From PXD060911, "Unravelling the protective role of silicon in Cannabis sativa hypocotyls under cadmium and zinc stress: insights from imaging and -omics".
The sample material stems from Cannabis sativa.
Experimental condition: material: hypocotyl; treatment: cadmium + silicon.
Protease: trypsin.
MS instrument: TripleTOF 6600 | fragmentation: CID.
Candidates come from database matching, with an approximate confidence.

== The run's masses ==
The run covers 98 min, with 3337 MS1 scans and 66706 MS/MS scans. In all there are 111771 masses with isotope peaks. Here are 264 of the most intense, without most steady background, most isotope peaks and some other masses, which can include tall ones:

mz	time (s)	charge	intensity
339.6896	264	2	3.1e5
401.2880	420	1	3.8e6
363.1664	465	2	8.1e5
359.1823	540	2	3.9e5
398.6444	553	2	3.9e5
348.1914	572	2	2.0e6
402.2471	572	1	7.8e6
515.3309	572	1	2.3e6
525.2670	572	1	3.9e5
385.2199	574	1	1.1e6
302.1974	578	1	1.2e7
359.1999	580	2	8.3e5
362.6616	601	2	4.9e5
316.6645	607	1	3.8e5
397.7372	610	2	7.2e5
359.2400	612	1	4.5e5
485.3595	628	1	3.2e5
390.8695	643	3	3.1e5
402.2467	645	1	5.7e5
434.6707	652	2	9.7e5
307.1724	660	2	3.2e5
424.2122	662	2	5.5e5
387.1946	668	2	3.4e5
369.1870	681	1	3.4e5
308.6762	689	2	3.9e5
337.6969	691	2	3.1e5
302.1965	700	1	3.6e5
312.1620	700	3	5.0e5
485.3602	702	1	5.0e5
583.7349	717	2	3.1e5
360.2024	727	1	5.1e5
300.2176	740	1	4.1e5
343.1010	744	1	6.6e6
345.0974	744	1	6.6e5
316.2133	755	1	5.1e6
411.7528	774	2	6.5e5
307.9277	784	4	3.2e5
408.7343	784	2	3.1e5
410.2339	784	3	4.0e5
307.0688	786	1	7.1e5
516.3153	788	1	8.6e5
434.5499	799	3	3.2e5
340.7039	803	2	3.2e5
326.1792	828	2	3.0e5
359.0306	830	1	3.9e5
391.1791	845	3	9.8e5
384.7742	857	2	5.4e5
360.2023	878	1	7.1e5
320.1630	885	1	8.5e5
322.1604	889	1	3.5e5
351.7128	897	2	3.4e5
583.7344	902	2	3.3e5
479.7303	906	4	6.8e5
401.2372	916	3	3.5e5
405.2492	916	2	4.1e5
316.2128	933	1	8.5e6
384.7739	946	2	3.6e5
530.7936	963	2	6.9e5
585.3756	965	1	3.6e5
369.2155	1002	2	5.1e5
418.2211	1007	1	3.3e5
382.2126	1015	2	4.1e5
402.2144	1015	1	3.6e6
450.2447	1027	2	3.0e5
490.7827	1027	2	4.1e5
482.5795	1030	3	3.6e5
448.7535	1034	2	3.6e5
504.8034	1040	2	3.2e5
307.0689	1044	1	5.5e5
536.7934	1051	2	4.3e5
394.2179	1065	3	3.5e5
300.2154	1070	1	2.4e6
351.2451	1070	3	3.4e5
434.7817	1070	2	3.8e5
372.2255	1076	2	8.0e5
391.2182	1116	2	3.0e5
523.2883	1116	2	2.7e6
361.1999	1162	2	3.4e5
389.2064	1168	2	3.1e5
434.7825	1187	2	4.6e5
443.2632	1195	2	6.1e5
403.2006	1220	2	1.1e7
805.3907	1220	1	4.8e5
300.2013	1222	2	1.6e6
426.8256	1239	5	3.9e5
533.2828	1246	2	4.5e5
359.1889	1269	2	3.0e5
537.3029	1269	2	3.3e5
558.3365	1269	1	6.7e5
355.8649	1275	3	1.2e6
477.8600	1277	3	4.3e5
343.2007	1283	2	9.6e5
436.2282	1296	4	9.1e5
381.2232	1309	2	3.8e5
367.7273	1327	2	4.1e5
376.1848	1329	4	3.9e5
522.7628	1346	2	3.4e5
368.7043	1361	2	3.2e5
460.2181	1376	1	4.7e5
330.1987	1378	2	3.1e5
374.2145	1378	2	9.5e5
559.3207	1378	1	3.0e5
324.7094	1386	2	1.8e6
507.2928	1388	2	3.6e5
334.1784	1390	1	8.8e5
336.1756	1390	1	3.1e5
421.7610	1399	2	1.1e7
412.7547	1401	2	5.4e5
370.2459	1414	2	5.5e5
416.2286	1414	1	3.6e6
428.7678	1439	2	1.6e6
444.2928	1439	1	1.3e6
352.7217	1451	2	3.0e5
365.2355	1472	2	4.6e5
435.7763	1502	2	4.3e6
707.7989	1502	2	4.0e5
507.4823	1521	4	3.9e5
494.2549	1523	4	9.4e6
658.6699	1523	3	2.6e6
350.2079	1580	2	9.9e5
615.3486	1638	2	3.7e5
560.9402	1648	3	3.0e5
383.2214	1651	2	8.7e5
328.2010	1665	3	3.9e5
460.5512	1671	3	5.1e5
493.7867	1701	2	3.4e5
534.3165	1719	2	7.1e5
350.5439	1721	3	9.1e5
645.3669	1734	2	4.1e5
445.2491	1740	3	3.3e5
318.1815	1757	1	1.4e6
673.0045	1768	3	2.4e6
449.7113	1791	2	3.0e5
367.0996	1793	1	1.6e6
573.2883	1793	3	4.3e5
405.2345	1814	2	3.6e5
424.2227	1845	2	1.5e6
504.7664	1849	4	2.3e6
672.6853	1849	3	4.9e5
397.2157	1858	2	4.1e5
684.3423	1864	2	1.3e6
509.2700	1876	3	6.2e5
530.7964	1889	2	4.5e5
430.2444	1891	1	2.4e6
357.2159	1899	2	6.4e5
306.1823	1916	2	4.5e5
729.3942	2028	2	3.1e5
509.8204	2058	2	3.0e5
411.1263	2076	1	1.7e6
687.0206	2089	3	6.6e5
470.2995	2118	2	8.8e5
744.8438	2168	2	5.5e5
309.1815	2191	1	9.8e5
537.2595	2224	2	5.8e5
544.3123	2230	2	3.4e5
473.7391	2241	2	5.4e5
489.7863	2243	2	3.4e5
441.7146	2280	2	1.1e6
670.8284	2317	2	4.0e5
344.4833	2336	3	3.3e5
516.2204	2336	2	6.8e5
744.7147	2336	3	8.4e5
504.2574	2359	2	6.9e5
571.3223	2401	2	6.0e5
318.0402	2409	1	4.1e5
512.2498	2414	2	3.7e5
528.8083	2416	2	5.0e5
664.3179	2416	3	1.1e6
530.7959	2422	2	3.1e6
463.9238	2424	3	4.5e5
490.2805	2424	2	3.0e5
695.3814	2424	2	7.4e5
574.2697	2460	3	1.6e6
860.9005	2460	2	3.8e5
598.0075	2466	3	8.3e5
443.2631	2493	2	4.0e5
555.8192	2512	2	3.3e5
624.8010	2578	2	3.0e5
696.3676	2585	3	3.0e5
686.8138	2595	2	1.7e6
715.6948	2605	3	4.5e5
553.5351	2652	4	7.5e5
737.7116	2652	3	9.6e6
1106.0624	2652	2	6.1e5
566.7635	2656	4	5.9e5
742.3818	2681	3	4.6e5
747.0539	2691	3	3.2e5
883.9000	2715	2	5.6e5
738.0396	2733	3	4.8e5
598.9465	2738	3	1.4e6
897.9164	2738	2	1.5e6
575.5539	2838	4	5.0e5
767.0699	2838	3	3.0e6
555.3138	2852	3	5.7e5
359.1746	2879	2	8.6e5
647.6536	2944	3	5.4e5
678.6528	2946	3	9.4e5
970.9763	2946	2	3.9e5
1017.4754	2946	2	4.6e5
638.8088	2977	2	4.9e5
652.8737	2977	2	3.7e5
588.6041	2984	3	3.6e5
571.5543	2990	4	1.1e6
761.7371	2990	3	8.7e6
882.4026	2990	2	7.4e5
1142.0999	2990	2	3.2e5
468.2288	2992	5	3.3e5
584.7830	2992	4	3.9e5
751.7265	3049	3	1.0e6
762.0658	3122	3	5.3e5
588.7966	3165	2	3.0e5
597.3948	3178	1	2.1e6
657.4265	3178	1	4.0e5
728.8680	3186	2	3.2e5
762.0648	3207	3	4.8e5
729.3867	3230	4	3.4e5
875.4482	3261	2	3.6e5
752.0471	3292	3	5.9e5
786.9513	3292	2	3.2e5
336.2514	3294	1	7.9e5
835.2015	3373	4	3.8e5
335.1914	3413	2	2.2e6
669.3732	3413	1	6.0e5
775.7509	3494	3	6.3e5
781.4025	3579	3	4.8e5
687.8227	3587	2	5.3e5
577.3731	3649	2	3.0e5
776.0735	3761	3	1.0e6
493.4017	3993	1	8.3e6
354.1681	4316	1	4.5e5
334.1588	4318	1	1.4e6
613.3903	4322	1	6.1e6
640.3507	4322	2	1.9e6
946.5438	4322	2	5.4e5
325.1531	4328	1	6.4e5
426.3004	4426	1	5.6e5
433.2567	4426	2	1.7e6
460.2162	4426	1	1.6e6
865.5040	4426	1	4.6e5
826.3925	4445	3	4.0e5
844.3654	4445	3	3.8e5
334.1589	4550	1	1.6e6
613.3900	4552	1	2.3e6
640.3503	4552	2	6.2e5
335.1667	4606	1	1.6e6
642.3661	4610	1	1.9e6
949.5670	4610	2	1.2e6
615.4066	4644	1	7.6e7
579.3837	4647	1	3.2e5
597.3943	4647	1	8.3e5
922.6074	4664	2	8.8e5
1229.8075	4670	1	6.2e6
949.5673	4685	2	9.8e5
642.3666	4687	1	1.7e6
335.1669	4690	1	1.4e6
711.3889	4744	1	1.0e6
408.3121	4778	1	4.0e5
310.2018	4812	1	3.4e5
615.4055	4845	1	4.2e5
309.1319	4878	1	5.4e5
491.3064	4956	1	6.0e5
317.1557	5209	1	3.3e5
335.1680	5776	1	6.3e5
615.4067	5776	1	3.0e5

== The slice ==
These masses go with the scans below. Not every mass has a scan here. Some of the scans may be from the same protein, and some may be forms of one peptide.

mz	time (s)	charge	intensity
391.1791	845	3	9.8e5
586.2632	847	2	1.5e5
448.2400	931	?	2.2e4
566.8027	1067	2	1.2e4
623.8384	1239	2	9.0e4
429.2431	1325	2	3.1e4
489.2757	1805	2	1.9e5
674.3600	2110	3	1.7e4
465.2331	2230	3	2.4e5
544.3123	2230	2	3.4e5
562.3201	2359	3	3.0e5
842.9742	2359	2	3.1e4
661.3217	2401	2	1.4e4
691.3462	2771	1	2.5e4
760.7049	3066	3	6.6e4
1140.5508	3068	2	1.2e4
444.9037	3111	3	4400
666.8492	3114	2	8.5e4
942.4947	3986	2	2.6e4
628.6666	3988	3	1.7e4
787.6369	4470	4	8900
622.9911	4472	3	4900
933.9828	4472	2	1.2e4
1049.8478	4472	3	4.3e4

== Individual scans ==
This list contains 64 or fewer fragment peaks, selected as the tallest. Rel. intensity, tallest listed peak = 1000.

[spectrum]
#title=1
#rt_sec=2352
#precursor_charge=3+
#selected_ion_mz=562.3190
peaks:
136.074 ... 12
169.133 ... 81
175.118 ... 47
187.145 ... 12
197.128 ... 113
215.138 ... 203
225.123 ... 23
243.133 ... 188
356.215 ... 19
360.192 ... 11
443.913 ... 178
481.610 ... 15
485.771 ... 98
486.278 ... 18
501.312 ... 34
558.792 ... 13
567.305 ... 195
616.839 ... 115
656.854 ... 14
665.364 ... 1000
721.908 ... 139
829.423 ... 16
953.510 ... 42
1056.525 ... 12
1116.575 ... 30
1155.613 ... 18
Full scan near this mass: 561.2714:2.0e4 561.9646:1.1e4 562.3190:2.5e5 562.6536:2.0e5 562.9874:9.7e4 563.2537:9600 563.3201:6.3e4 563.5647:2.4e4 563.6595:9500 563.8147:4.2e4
Assignments: 175.118 = y1; 501.312 = y4; 485.771 = y8++; 567.305 = y9++; 616.839 = y10++; 665.364 = y11++; 443.913 = y11+++; 721.908 = y12++; 481.610 = y12+++; 243.133 = b2; 356.215 = b3; 953.510 = y8-NH3; 1116.575 = y9-NH3; 558.792 = y9-NH3++; 656.854 = y11-NH3++; 225.123 = b2-H2O; 215.138 = a2; 169.133 = int(PV-CO); 197.128 = int(PV); 360.192 = int(PVY); 136.074 = immonium Y
Peptide: ELLPVYPTRDNLVR
ID confidence: high

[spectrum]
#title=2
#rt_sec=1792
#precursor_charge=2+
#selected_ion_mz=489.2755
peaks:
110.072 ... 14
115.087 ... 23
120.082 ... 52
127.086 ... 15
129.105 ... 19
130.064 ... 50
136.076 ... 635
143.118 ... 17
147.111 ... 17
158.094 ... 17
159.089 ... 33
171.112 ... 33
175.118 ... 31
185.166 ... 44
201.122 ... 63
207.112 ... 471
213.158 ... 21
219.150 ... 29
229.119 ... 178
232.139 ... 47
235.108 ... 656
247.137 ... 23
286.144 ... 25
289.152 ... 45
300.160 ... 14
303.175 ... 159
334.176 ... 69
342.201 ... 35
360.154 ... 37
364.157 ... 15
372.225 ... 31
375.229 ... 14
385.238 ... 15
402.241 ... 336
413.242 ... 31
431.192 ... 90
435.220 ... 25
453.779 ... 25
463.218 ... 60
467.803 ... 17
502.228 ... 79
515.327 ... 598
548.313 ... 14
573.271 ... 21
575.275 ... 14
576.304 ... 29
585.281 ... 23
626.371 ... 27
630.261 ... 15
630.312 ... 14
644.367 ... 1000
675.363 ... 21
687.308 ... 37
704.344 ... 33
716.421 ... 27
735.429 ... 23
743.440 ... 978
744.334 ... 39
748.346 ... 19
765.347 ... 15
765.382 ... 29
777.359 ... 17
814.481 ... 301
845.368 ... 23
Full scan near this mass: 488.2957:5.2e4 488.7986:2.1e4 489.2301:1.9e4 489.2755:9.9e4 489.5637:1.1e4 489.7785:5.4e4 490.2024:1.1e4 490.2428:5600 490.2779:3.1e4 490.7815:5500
Assignments: 175.118 = y1; 232.139 = y2; 303.175 = y3; 402.241 = y4; 515.327 = y5; 644.367 = y6; 743.440 = y7; 372.225 = y7++; 814.481 = y8; 235.108 = b2; 334.176 = b3; 463.218 = b4; 576.304 = b5; 675.363 = b6; 158.094 = y1-NH3; 626.371 = y6-H2O; 207.112 = a2; 435.220 = a4; 143.118 = int(AV-CO); 171.112 = int(AV); 185.166 = int(LV-CO); 201.122 = int(VE-CO); 213.158 = int(LV); 229.119 = int(VE); 342.201 = int(VEL); 136.076 = immonium Y
Peptide: YAVELVAGR
ID confidence: high

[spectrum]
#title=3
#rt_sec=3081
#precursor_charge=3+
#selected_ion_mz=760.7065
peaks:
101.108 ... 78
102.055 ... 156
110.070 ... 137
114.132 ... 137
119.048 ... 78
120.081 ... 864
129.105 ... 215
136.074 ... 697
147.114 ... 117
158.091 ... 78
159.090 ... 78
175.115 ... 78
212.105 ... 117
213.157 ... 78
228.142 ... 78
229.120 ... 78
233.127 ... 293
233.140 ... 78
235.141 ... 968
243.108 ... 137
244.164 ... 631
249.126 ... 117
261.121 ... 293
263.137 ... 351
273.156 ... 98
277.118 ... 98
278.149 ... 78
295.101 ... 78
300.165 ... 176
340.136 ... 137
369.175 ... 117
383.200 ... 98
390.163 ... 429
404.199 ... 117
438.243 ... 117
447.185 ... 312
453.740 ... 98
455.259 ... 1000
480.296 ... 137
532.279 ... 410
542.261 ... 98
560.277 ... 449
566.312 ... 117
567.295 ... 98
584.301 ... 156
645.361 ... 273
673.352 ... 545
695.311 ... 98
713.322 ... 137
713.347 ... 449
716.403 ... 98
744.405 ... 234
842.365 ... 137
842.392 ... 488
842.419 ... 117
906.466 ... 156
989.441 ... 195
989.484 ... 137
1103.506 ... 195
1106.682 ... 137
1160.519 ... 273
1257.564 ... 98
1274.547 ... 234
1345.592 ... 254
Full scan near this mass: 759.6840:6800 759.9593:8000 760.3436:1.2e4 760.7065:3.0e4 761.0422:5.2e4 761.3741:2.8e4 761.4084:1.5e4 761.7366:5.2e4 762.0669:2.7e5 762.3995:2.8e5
Assignments: 147.114 = y1; 244.164 = y2; 455.259 = y4; 584.301 = y5; 713.347 = y6; 842.392 = y7; 989.441 = y8; 1103.506 = y9; 1160.519 = y10; 1274.547 = y11; 1345.592 = y12; 263.137 = b2; 438.243 = y4-NH3; 235.141 = a2; 233.127 = int(PY-CO); 243.108 = int(ANG); 261.121 = int(PY); 277.118 = int(FE); 390.163 = int(PYE); 447.185 = int(PYEG); 673.352 = int(PYEGLL); 101.108 = immonium K; 102.055 = immonium E; 120.081 = immonium F; 136.074 = immonium Y
Peptide: YVPYEGLLANGNFEEEPNPK
ID confidence: high

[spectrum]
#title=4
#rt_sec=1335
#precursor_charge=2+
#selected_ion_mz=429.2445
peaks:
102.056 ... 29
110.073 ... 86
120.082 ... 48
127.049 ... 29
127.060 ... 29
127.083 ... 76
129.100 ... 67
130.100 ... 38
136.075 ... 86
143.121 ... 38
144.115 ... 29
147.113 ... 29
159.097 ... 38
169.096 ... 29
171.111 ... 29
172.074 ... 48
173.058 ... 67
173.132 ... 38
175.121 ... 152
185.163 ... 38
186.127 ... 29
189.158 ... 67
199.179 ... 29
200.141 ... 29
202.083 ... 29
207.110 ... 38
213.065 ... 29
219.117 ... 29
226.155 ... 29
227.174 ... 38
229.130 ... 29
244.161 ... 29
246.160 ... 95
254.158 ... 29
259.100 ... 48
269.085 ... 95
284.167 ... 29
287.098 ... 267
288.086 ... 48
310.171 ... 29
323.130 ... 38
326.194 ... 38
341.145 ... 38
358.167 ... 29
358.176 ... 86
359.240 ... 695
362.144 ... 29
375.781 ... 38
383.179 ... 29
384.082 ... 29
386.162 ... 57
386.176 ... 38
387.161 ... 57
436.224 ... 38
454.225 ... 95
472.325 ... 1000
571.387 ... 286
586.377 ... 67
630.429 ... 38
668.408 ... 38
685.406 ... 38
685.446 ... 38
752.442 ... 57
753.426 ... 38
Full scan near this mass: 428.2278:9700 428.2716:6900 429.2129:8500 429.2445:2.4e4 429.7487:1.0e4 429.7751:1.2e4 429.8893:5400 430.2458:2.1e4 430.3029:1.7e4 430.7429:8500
Assignments: 175.121 = y1; 246.160 = y2; 359.240 = y3; 472.325 = y4; 571.387 = y5; 685.446 = y6; 173.058 = b2; 287.098 = b3; 386.162 = b4; 229.130 = y2-NH3; 668.408 = y6-NH3; 269.085 = b3-H2O; 259.100 = a3; 358.176 = a4; 172.074 = int(GN); 199.179 = int(IL-CO); 227.174 = int(IL)
Peptide: DGNVILAR
ID confidence: high

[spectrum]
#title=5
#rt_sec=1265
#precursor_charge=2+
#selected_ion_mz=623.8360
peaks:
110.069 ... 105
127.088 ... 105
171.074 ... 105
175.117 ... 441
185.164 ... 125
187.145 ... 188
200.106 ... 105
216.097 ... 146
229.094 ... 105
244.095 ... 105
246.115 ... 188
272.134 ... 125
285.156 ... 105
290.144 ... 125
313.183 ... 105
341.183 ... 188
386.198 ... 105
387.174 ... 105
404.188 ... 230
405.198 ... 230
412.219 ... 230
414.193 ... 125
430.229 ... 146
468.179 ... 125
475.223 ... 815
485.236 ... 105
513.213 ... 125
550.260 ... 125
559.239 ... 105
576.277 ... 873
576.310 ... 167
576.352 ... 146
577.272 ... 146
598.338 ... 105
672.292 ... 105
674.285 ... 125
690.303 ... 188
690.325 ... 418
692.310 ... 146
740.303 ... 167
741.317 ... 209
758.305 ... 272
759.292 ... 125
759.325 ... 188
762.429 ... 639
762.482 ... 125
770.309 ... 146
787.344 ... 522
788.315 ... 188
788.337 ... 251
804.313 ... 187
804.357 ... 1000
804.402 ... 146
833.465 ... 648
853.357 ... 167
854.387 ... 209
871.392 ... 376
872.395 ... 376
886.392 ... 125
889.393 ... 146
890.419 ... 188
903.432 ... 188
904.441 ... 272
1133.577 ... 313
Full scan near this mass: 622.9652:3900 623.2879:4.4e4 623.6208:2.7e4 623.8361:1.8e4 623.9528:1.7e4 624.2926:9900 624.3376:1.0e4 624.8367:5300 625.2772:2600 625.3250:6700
Assignments: 762.429 = y7; 833.465 = y8; 1133.577 = y11; 285.156 = b3; 414.193 = b4; 485.236 = b5
Peptide: LGNEASVSQTIK
ID confidence: fairly high

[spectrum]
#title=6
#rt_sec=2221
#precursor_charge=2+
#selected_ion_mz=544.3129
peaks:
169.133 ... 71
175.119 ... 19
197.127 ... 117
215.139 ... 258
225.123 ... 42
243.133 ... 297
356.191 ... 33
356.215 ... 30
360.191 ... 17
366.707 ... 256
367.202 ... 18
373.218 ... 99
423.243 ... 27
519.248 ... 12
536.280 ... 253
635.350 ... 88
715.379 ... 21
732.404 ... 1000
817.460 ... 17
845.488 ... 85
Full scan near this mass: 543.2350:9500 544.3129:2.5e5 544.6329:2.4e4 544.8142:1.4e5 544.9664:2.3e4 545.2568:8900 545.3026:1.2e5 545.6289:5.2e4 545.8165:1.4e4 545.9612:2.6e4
Compared with scan 1, this peptide measures about 597.32 Da lighter. The peaks in common include that scan's b2, b3 and y1. Shifted by that mass, divided by the ion's charge: that scan's y11++ to 366.707 (y6++ here), y12++ to 423.243 (y7++ here).
Assignments: 175.119 = y1; 373.218 = y3; 536.280 = y4; 635.350 = y5; 732.404 = y6; 366.707 = y6++; 845.488 = y7; 423.243 = y7++; 243.133 = b2; 356.215 = b3; 356.191 = y3-NH3; 519.248 = y4-NH3; 715.379 = y6-NH3; 225.123 = b2-H2O; 215.139 = a2; 169.133 = int(PV-CO); 197.127 = int(PV); 360.191 = int(PVY)
Peptide: ELLPVYPTR
ID confidence: high

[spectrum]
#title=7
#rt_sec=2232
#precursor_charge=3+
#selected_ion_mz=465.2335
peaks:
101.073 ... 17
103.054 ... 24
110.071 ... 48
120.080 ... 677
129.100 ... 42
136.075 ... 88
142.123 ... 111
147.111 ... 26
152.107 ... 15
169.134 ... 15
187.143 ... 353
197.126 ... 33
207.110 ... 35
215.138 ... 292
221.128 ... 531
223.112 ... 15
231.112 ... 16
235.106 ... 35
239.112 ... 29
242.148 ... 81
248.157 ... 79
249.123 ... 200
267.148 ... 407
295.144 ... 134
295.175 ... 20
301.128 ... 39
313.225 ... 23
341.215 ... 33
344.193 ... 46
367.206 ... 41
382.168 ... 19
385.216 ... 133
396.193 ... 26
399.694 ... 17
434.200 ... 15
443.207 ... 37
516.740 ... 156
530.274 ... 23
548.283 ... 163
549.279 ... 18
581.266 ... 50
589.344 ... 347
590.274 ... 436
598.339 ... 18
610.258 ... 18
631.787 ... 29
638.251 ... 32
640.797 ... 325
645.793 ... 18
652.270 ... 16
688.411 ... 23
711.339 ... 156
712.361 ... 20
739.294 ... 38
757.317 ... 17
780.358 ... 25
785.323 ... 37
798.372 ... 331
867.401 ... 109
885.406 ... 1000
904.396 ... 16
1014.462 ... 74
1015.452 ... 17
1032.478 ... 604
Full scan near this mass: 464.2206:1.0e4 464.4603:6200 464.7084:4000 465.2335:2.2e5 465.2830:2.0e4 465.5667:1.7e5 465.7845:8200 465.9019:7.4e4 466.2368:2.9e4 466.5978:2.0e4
Assignments: 147.111 = y1; 248.157 = y2; 385.216 = y3; 548.283 = y4; 711.339 = y5; 798.372 = y6; 399.694 = y6++; 885.406 = y7; 443.207 = y7++; 1032.478 = y8; 516.740 = y8++; 590.274 = y9++; 640.797 = y10++; 215.138 = b2; 129.100 = y1-H2O; 367.206 = y3-H2O; 530.274 = y4-H2O; 780.358 = y6-H2O; 867.401 = y7-H2O; 434.200 = y7-H2O++; 1014.462 = y8-H2O; 1015.452 = y8-NH3; 581.266 = y9-H2O++; 631.787 = y10-H2O++; 197.126 = b2-H2O; 344.193 = b3-H2O; 187.143 = a2; 207.110 = int(FS-CO); 221.128 = int(TF-CO); 231.112 = int(TF-H2O); 235.106 = int(FS); 239.112 = int(HT); 249.123 = int(TF); 267.148 = int(FF-CO); 295.144 = int(FF); 301.128 = int(YH); 110.071 = immonium H; 120.080 = immonium F; 136.075 = immonium Y
Peptide: ITFFSSYYHTK
ID confidence: high

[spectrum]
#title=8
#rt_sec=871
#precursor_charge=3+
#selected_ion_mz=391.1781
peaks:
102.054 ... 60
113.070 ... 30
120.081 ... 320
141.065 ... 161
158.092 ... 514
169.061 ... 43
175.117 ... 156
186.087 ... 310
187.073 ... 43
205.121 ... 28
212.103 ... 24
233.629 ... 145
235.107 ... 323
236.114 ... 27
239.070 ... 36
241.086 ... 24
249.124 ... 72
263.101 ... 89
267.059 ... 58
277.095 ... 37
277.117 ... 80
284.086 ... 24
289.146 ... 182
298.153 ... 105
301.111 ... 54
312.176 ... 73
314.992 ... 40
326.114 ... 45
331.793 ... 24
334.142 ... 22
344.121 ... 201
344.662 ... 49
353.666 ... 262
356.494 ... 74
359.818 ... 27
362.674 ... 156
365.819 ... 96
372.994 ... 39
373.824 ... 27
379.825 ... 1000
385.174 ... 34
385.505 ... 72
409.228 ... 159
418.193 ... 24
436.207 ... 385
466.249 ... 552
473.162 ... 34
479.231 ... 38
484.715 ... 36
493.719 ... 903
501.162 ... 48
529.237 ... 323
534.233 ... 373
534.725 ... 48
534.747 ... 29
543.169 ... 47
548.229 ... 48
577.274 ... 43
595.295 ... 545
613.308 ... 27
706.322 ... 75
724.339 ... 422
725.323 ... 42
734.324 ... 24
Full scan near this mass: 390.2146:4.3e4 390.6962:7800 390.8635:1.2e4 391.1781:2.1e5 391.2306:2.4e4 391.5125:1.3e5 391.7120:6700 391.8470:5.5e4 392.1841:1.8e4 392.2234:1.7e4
Assignments: 175.117 = y1; 312.176 = y2; 409.228 = y3; 205.121 = y3++; 466.249 = y4; 233.629 = y4++; 595.295 = y5; 298.153 = y5++; 724.339 = y6; 362.674 = y6++; 436.207 = y7++; 493.719 = y8++; 529.237 = y9++; 186.087 = b2; 301.111 = b3; 577.274 = y5-H2O; 289.146 = y5-H2O++; 706.322 = y6-H2O; 353.666 = y6-H2O++; 484.715 = y8-H2O++; 169.061 = b2-NH3; 284.086 = b3-NH3; 158.092 = a2; 385.174 = p-H2O+++; 385.505 = p-NH3+++; 187.073 = int(AD); 235.107 = int(DF-CO); 249.124 = int(FE-CO); 263.101 = int(DF); 277.117 = int(FE); 334.142 = int(ADF); 102.054 = immonium E; 120.081 = immonium F
Peptide: NADFEEGPHR
ID confidence: high

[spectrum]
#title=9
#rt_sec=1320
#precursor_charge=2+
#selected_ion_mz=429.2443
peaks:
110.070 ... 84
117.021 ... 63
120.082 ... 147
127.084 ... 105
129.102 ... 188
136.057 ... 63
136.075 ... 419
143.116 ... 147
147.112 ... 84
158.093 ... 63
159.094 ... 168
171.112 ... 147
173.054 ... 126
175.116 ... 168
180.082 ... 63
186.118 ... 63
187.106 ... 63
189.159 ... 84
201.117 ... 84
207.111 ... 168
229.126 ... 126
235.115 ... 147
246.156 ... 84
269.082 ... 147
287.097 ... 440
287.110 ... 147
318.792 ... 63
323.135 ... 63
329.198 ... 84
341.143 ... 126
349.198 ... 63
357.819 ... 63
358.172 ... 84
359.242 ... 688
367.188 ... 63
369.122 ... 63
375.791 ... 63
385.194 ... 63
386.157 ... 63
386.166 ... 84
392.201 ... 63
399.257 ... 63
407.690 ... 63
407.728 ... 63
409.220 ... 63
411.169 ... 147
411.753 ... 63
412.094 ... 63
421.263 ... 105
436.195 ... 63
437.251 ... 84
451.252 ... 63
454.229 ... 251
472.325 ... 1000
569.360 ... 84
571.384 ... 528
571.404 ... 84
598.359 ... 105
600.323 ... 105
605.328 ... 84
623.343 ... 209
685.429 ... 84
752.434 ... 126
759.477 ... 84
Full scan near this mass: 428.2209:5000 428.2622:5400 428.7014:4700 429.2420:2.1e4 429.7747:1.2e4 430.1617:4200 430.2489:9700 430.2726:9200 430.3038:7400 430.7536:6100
Same precursor as scan 4 and at about the same time. The peaks in common include scan 4's b2, b3, b4, y1, y2, y3, y4 and y5.
Assignments: 175.116 = y1; 246.156 = y2; 359.242 = y3; 472.325 = y4; 571.384 = y5; 685.429 = y6; 173.054 = b2; 287.097 = b3; 386.166 = b4; 158.093 = y1-NH3; 229.126 = y2-NH3; 269.082 = b3-H2O; 358.172 = a4
Peptide: DGNVILAR
ID confidence: high

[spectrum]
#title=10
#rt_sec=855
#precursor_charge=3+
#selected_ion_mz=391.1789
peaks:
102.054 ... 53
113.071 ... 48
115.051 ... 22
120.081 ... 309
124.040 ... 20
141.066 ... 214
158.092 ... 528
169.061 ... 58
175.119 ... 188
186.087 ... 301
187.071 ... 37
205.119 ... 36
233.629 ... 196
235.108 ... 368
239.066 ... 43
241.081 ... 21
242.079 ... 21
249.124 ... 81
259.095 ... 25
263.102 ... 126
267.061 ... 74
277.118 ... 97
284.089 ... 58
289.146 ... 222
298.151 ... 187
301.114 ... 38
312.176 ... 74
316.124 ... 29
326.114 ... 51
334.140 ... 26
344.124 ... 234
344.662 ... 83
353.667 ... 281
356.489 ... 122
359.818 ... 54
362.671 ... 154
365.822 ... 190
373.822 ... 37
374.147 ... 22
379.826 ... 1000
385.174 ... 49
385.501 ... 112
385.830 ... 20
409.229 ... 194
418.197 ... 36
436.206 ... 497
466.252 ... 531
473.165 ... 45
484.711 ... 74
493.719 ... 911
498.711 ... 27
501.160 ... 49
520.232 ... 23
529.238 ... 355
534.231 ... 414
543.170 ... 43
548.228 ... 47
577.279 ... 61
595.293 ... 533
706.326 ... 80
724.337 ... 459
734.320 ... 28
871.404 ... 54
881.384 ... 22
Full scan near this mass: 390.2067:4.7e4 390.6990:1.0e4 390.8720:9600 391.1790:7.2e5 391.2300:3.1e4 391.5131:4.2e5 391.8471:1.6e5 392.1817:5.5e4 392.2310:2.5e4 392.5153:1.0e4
Same precursor as scan 8 and at about the same time. Shared peaks include scan 8's y4++, y5, y5++, y6, y6++, y7++, y8++ and y9++.
Assignments: 175.119 = y1; 312.176 = y2; 409.229 = y3; 205.119 = y3++; 466.252 = y4; 233.629 = y4++; 595.293 = y5; 298.151 = y5++; 724.337 = y6; 362.671 = y6++; 871.404 = y7; 436.206 = y7++; 493.719 = y8++; 529.238 = y9++; 186.087 = b2; 301.114 = b3; 577.279 = y5-H2O; 289.146 = y5-H2O++; 706.326 = y6-H2O; 353.667 = y6-H2O++; 484.711 = y8-H2O++; 520.232 = y9-H2O++; 169.061 = b2-NH3; 284.089 = b3-NH3; 158.092 = a2; 385.174 = p-H2O+++; 385.501 = p-NH3+++; 187.071 = int(AD); 235.108 = int(DF-CO); 241.081 = int(EE-H2O); 249.124 = int(FE-CO); 259.095 = int(EE); 263.102 = int(DF); 277.118 = int(FE); 334.140 = int(ADF); 102.054 = immonium E; 120.081 = immonium F
Peptide: NADFEEGPHR
ID confidence: high

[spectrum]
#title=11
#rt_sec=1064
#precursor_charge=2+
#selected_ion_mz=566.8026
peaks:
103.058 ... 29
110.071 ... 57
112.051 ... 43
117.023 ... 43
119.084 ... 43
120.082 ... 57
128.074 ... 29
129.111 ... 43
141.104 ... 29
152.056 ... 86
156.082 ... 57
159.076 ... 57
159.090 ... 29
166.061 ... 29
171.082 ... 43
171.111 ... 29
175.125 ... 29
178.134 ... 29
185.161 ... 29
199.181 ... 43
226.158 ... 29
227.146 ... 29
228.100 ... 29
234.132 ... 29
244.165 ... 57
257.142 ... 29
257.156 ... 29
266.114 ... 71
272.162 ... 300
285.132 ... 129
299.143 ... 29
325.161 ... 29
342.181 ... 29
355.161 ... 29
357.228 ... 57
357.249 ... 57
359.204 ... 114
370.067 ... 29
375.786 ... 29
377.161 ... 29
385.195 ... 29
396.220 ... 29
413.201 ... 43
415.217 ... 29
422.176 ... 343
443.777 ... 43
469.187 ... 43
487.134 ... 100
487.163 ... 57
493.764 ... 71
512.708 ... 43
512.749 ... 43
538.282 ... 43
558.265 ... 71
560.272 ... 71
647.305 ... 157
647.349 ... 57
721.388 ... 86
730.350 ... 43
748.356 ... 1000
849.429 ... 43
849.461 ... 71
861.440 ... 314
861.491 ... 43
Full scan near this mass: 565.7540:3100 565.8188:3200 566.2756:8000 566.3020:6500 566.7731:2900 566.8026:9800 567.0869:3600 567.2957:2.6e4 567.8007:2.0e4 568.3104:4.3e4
Assignments: 359.204 = y3; 560.272 = y5; 647.305 = y6; 748.356 = y7; 861.440 = y8; 159.076 = b2; 272.162 = b3; 342.181 = y3-NH3; 730.350 = y7-H2O; 244.165 = a3; 171.111 = int(GL); 129.111 = immonium R
Peptide: TGLITSSNPSR
ID confidence: high

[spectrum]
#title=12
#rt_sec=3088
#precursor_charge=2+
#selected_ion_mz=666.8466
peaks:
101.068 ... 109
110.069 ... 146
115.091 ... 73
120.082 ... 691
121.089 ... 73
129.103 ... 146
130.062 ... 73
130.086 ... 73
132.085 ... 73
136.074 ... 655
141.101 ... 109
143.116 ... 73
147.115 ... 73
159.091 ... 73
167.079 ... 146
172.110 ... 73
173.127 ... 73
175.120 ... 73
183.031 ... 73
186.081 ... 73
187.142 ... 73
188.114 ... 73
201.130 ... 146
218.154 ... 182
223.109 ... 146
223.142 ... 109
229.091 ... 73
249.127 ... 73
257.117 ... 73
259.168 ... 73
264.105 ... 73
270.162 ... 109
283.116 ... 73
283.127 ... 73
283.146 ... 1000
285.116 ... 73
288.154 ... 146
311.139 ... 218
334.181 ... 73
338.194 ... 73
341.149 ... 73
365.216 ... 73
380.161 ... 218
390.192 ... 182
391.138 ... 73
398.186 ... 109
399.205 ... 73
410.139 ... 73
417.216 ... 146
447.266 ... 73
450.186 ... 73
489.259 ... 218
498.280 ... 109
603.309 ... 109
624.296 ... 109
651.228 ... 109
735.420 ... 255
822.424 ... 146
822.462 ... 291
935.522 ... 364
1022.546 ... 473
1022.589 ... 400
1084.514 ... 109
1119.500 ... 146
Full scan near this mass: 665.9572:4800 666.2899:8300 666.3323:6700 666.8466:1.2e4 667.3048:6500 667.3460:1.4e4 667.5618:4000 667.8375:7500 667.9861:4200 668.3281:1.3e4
Assignments: 147.115 = y1; 218.154 = y2; 390.192 = y4; 489.259 = y5; 822.424 = y8; 935.522 = y9; 1022.546 = y10; 311.139 = b2; 129.103 = y1-H2O; 130.086 = y1-NH3; 380.161 = b3-H2O; 283.146 = a2; 288.154 = int(SLS); 120.082 = immonium F; 136.074 = immonium Y
Peptide: FYSLSFVVGDAK
ID confidence: high

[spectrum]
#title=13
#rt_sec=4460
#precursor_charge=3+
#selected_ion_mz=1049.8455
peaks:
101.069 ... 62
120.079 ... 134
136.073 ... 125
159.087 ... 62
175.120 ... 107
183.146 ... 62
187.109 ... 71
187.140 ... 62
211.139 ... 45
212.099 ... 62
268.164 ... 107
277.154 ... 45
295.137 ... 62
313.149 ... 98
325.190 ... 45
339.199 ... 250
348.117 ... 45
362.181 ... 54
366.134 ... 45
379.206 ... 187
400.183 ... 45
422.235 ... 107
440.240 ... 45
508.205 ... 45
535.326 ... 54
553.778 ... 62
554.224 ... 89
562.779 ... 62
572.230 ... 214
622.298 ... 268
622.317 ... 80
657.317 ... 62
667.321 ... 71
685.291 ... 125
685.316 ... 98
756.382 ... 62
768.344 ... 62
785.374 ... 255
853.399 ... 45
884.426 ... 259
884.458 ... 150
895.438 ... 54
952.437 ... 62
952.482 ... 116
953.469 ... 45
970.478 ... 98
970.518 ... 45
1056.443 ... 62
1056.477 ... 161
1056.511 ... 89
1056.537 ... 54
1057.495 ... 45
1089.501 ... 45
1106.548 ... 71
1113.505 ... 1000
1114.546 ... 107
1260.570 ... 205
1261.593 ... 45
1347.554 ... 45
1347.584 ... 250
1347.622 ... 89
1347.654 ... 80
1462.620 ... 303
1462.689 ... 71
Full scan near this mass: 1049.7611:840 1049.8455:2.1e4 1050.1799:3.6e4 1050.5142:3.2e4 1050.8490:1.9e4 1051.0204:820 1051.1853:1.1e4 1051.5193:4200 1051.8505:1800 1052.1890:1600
Assignments: 175.120 = y1; 379.206 = y3; 622.317 = y5; 785.374 = y6; 884.426 = y7; 1056.477 = y9; 1113.505 = y10; 1260.570 = y11; 1347.622 = y12; 1462.620 = y13; 1089.501 = y19++; 187.109 = b2; 970.478 = b10; 362.181 = y3-NH3; 768.344 = y6-NH3; 268.164 = b3-H2O; 952.482 = b10-H2O; 953.469 = b10-NH3; 277.154 = int(LY); 295.137 = int(PSQ-H2O); 313.149 = int(PSQ); 339.199 = int(PLQ); 400.183 = int(PSQS); 572.230 = int(PSQSGD); 101.069 = immonium Q; 120.079 = immonium F; 136.073 = immonium Y
Peptide: VSVPSQSGDLPLQTLYDSFGGDVYGWGFR
ID confidence: fairly high

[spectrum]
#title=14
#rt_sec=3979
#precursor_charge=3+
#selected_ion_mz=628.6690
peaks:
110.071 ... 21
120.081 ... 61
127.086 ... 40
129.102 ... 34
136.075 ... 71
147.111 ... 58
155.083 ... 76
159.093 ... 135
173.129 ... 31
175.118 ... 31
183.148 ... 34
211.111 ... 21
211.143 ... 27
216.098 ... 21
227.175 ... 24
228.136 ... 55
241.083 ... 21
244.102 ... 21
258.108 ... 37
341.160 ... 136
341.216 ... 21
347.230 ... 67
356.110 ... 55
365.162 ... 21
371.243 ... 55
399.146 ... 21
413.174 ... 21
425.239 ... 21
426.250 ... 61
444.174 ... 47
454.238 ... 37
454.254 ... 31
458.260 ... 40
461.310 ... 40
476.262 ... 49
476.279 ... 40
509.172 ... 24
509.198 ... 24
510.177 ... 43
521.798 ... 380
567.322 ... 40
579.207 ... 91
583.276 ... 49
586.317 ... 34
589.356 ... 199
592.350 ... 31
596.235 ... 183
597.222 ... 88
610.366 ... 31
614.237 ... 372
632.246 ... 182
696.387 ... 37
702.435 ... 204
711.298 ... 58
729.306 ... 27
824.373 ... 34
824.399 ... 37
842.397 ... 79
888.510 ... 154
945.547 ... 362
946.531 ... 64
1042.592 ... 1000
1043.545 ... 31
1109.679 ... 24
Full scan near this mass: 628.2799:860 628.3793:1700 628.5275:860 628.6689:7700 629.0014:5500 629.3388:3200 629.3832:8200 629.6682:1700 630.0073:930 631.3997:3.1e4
Assignments: 147.111 = y1; 347.230 = y3; 476.279 = y4; 589.356 = y5; 702.435 = y6; 888.510 = y7; 945.547 = y8; 1042.592 = y9; 521.798 = y9++; 258.108 = b2; 444.174 = b4; 632.246 = b6; 729.306 = b7; 842.397 = b8; 129.102 = y1-H2O; 458.260 = y4-H2O; 241.083 = b2-NH3; 356.110 = b3-NH3; 614.237 = b6-H2O; 711.298 = b7-H2O; 824.373 = b8-H2O; 127.086 = int(PG-CO); 155.083 = int(PG); 183.148 = int(PL-CO); 211.143 = int(PL); 227.175 = int(II); 341.160 = int(PGW); 159.093 = immonium W
Peptide: QEDATSPLPGWIIESLK
ID confidence: high

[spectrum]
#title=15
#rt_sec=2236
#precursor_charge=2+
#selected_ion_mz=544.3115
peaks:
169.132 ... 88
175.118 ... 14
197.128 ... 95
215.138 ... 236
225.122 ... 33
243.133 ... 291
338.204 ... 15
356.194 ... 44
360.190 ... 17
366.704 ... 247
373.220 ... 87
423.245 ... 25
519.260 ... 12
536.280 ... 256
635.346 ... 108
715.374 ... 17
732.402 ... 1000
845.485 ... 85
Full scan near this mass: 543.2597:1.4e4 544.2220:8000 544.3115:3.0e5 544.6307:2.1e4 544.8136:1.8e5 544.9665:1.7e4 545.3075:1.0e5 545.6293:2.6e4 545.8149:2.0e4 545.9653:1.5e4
Same precursor as scan 6 and at about the same time. Shared peaks include that scan's y1, y3, y4, y5, y6, y6++, y7 and y7++.
Assignments: 175.118 = y1; 373.220 = y3; 536.280 = y4; 635.346 = y5; 732.402 = y6; 366.704 = y6++; 845.485 = y7; 423.245 = y7++; 243.133 = b2; 356.194 = y3-NH3; 715.374 = y6-NH3; 225.122 = b2-H2O; 338.204 = b3-H2O; 215.138 = a2; 169.132 = int(PV-CO); 197.128 = int(PV); 360.190 = int(PVY)
Peptide: ELLPVYPTR
ID confidence: high

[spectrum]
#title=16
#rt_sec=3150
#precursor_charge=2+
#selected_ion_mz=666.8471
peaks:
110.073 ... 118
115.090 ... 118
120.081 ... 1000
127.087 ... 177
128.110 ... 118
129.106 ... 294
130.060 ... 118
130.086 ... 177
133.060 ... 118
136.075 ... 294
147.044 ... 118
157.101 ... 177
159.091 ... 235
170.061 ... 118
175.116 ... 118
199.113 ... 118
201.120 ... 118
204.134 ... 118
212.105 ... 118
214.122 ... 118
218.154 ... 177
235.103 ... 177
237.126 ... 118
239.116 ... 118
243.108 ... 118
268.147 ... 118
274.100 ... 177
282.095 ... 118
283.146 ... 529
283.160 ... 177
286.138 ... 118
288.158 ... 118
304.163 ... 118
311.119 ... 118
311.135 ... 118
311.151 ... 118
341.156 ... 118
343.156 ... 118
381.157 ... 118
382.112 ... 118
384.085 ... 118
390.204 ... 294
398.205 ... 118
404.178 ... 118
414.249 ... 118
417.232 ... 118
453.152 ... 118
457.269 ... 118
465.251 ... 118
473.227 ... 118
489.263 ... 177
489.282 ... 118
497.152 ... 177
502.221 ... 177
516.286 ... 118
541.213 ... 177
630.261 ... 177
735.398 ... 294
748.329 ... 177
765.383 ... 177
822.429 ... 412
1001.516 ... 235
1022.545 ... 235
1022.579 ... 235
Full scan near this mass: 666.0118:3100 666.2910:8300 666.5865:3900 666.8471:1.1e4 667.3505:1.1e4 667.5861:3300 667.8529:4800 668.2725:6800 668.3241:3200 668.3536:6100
The same precursor as scan 12. Shared peaks include that scan's b2, y5, y8 and y10.
Assignments: 489.263 = y5; 735.398 = y7; 822.429 = y8; 1022.545 = y10; 311.135 = b2; 130.086 = y1-NH3; 201.120 = y2-NH3; 120.081 = immonium F; 136.075 = immonium Y
Peptide: FYSLSFVVGDAK
ID confidence: high

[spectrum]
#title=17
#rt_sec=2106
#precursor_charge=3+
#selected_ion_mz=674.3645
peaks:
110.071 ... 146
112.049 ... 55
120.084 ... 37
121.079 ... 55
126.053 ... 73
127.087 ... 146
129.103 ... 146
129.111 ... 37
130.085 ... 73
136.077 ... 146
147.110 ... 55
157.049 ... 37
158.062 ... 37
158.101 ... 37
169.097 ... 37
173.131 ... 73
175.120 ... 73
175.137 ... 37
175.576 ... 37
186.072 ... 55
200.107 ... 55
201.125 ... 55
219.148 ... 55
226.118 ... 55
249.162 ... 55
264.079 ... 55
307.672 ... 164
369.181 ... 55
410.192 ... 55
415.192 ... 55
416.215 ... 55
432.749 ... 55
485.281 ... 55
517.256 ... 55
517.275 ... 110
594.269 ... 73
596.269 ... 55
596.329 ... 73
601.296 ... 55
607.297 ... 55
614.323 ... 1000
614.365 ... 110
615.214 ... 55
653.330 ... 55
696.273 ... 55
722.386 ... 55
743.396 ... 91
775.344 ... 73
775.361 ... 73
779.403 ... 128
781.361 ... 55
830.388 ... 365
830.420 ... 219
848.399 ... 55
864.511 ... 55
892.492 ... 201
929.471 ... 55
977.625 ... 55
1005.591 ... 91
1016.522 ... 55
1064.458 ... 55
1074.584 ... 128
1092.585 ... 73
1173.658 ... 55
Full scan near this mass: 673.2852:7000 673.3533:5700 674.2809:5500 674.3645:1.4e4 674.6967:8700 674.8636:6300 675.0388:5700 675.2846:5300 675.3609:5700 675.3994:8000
Assignments: 175.120 = y1; 517.275 = y5; 614.323 = y6; 307.672 = y6++; 830.388 = y8; 929.471 = y9; 201.125 = b2; 722.386 = b7; 779.403 = b8; 892.492 = b9; 1005.591 = b10; 1092.585 = b11; 596.329 = b12++; 1074.584 = b11-H2O; 1173.658 = b12-H2O; 173.131 = a2; 369.181 = int(PPSS); 110.071 = immonium H
Peptide: VTSPHSLGILSVSEPPSSAR
ID confidence: high

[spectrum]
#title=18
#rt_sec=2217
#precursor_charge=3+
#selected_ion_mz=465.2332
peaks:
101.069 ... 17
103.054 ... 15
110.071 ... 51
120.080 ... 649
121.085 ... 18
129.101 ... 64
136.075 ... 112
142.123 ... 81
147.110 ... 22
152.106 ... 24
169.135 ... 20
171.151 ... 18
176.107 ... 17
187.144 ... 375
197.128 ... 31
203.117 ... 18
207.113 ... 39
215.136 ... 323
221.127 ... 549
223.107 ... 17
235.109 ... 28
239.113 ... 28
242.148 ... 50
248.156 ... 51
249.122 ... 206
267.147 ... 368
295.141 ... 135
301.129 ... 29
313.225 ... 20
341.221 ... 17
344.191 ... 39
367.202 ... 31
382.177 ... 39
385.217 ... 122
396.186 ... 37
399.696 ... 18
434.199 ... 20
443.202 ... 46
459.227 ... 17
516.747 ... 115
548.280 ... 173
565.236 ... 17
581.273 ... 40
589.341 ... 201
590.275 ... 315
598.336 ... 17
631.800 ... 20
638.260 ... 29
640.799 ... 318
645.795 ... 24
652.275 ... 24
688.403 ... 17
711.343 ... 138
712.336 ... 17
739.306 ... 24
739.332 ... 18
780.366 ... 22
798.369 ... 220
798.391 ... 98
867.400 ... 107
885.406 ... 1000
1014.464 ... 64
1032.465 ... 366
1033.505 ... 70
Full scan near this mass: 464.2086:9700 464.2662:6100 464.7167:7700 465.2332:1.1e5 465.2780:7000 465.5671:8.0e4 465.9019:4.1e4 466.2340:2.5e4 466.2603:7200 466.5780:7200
The same precursor as scan 7 and at about the same time. Recurring here: scan 7's y6, y6++, y7, y7++, y8, y8++, y9++ and y10++.
Assignments: 147.110 = y1; 248.156 = y2; 385.217 = y3; 548.280 = y4; 711.343 = y5; 798.369 = y6; 399.696 = y6++; 885.406 = y7; 443.202 = y7++; 1032.465 = y8; 516.747 = y8++; 590.275 = y9++; 640.799 = y10++; 215.136 = b2; 129.101 = y1-H2O; 367.202 = y3-H2O; 780.366 = y6-H2O; 867.400 = y7-H2O; 434.199 = y7-H2O++; 1014.464 = y8-H2O; 581.273 = y9-H2O++; 631.800 = y10-H2O++; 197.128 = b2-H2O; 344.191 = b3-H2O; 187.144 = a2; 459.227 = p-H2O+++; 221.127 = int(TF-CO); 239.113 = int(HT); 249.122 = int(TF); 267.147 = int(FF-CO); 295.141 = int(FF); 301.129 = int(YH); 565.236 = int(YYHT); 110.071 = immonium H; 120.080 = immonium F; 136.075 = immonium Y
Peptide: ITFFSSYYHTK
ID confidence: high

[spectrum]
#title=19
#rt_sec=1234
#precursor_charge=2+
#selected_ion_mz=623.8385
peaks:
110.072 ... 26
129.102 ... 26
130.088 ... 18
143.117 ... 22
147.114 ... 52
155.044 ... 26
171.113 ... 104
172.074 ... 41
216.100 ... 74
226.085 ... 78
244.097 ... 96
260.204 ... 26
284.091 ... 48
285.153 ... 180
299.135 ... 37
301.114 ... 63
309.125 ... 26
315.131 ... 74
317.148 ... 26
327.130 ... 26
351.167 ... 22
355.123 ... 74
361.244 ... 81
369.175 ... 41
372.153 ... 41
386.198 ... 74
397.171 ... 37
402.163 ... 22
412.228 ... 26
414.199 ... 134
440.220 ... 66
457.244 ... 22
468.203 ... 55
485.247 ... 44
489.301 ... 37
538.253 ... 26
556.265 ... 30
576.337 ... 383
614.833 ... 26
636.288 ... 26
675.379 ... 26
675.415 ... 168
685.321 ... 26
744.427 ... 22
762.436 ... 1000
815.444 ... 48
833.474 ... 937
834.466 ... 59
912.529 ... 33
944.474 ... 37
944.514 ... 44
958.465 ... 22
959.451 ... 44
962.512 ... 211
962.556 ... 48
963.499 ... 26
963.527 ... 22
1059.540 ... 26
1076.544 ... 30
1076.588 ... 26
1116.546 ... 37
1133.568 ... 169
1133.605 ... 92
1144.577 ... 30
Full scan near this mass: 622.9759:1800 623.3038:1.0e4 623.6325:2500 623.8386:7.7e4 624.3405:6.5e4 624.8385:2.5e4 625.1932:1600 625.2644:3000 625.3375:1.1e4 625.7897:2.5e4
Same precursor as scan 5. The peaks in common include scan 5's b3, b4, y7, y8 and y11.
Assignments: 147.114 = y1; 361.244 = y3; 489.301 = y4; 576.337 = y5; 675.415 = y6; 762.436 = y7; 833.474 = y8; 962.512 = y9; 1076.544 = y10; 1133.568 = y11; 171.113 = b2; 285.153 = b3; 414.199 = b4; 129.102 = y1-H2O; 130.088 = y1-NH3; 744.427 = y7-H2O; 944.514 = y9-H2O; 1059.540 = y10-NH3; 1116.546 = y11-NH3; 397.171 = b4-NH3; 468.203 = b5-NH3; 143.117 = a2; 614.833 = p-H2O++; 299.135 = int(SQT-H2O); 301.114 = int(GNE); 315.131 = int(NEA); 317.148 = int(SQT); 372.153 = int(GNEA); 402.163 = int(NEAS)
Peptide: LGNEASVSQTIK
ID confidence: high

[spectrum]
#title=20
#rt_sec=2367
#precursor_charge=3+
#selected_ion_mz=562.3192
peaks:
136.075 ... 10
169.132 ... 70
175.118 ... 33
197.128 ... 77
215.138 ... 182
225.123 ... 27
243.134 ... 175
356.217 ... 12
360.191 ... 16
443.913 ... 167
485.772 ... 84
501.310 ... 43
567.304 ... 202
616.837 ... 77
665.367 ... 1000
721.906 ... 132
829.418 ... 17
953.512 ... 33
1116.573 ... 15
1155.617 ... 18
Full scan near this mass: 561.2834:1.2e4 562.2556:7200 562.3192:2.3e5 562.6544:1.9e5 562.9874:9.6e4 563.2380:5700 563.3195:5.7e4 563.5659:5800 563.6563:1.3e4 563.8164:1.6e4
Same precursor as scan 1 and at about the same time. The peaks in common include scan 1's y1, y4, y8++, y9++, y10++, y11++, y11+++ and y12++.
Assignments: 175.118 = y1; 501.310 = y4; 485.772 = y8++; 567.304 = y9++; 616.837 = y10++; 665.367 = y11++; 443.913 = y11+++; 721.906 = y12++; 243.134 = b2; 356.217 = b3; 953.512 = y8-NH3; 1116.573 = y9-NH3; 225.123 = b2-H2O; 215.138 = a2; 169.132 = int(PV-CO); 197.128 = int(PV); 360.191 = int(PVY); 136.075 = immonium Y
Peptide: ELLPVYPTRDNLVR
ID confidence: high

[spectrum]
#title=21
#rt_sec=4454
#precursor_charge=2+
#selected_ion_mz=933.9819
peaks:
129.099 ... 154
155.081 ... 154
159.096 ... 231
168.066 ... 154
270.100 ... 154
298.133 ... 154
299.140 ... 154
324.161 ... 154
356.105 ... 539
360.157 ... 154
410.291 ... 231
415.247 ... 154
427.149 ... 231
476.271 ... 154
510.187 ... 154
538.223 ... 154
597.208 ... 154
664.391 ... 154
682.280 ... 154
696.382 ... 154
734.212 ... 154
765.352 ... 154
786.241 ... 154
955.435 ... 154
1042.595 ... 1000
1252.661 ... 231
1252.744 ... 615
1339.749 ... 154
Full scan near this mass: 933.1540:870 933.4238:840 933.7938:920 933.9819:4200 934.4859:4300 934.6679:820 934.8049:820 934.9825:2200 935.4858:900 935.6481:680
Against scan 14, this peptide measures about 17.04 Da lighter. The peaks in common include scan 14's y4 and y9. Shifted by that mass: that scan's b4 to 427.149.
Assignments: 476.271 = y4; 1042.595 = y9; 1252.744 = y11; 1339.749 = y12; 356.105 = b3; 427.149 = b4; 510.187 = b5-H2O; 597.208 = b6-H2O; 155.081 = int(PG)
Peptide: [-17.0265]-QEDATSPLPGWIIESLK
ID confidence: fairly high

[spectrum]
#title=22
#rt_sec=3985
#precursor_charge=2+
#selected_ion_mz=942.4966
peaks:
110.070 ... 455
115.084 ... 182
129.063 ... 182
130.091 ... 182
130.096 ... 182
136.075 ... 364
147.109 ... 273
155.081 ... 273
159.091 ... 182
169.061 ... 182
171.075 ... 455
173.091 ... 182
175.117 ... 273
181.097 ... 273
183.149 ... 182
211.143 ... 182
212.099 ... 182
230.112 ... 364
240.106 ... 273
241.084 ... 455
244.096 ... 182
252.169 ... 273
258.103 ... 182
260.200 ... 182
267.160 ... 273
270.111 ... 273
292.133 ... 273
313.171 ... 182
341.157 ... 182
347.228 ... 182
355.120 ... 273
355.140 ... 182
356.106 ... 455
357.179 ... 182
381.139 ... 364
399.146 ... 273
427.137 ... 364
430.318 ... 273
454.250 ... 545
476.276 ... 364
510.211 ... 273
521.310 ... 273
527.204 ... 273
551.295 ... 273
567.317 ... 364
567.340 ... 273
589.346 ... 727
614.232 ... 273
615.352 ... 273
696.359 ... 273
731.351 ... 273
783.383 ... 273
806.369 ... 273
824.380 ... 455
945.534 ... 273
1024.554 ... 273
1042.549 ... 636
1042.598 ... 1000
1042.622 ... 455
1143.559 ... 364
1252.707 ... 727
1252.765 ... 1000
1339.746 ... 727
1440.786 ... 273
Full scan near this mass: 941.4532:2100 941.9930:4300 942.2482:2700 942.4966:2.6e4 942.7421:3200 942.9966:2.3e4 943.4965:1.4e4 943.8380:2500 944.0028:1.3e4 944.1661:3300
The same neutral mass as scan 14, at another charge and at about the same time. The peaks in common include scan 14's b2, y1, y3, y4, y5, y8 and y9.
Assignments: 147.109 = y1; 260.200 = y2; 347.228 = y3; 476.276 = y4; 589.346 = y5; 945.534 = y8; 1042.598 = y9; 1252.707 = y11; 1339.746 = y12; 1440.786 = y13; 258.103 = b2; 1024.554 = y9-H2O; 241.084 = b2-NH3; 355.120 = b3-H2O; 356.106 = b3-NH3; 427.137 = b4-NH3; 527.204 = b5-H2O; 614.232 = b6-H2O; 824.380 = b8-H2O; 230.112 = a2; 341.157 = int(PGW); 551.295 = int(PLPGW); 159.091 = immonium W
Peptide: QEDATSPLPGWIIESLK
ID confidence: high

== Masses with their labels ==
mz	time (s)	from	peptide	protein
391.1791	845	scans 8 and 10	NADFEEGPHR	DUF642 domain-containing protein (A0AB40E9M6)
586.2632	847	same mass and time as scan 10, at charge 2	NADFEEGPHR	DUF642 domain-containing protein (A0AB40E9M6)
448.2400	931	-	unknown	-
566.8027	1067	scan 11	TGLITSSNPSR	glucan endo-1,3-beta-D-glucosidase (A0A7J6E4K5)
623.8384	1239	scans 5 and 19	LGNEASVSQTIK	DUF642 domain-containing protein (A0AB40E9M6)
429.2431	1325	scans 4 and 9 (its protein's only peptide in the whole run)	DGNVILAR	Uncharacterized protein (A0A7J6FCF1) (rests on one peptide)
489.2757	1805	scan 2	YAVELVAGR	DUF642 domain-containing protein (A0AB40E9M6)
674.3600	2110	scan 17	VTSPHSLGILSVSEPPSSAR	glucan endo-1,3-beta-D-glucosidase (A0A7J6E4K5)
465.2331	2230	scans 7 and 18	ITFFSSYYHTK	DUF642 domain-containing protein (A0AB40E9M6)
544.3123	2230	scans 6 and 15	ELLPVYPTR	DUF642 domain-containing protein (A0AB40E9M6)
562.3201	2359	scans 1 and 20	ELLPVYPTRDNLVR	DUF642 domain-containing protein (A0AB40E9M6)
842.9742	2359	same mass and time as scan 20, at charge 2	ELLPVYPTRDNLVR	DUF642 domain-containing protein (A0AB40E9M6)
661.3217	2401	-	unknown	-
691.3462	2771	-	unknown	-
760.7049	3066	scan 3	YVPYEGLLANGNFEEEPNPK	DUF642 domain-containing protein (A0AB40E9M6)
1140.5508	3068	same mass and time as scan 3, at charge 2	YVPYEGLLANGNFEEEPNPK	DUF642 domain-containing protein (A0AB40E9M6)
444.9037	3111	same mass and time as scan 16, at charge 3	FYSLSFVVGDAK	DUF642 domain-containing protein (A0AB40E9M6)
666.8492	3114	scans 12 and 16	FYSLSFVVGDAK	DUF642 domain-containing protein (A0AB40E9M6)
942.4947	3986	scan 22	QEDATSPLPGWIIESLK	DUF642 domain-containing protein (A0AB40E9M6)
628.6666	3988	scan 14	QEDATSPLPGWIIESLK	DUF642 domain-containing protein (A0AB40E9M6)
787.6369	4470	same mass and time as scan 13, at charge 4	VSVPSQSGDLPLQTLYDSFGGDVYGWGFR	DUF642 domain-containing protein (A0AB40E9M6)
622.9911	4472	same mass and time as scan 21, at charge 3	[-17.0265]-QEDATSPLPGWIIESLK	DUF642 domain-containing protein (A0AB40E9M6)
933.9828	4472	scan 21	[-17.0265]-QEDATSPLPGWIIESLK	DUF642 domain-containing protein (A0AB40E9M6)
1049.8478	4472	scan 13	VSVPSQSGDLPLQTLYDSFGGDVYGWGFR	DUF642 domain-containing protein (A0AB40E9M6)

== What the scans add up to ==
- Scans 1, 2, 3, 5, 6, 7, 8, 10, 12, 13, 14, 15, 16, 18, 19, 20, 21 and 22: 10 peptides of DUF642 domain-containing protein (A0AB40E9M6). These scans cover residues 24-43, 90-101, 126-154, 186-209, 223-239, 256-264, 279-290 and 336-346 of its 367 residues.
- Scans 11 and 17: 2 peptides of glucan endo-1,3-beta-D-glucosidase (F8388_016543, A0A7J6E4K5). These scans cover residues 148-167 and 427-437 of its 443 residues.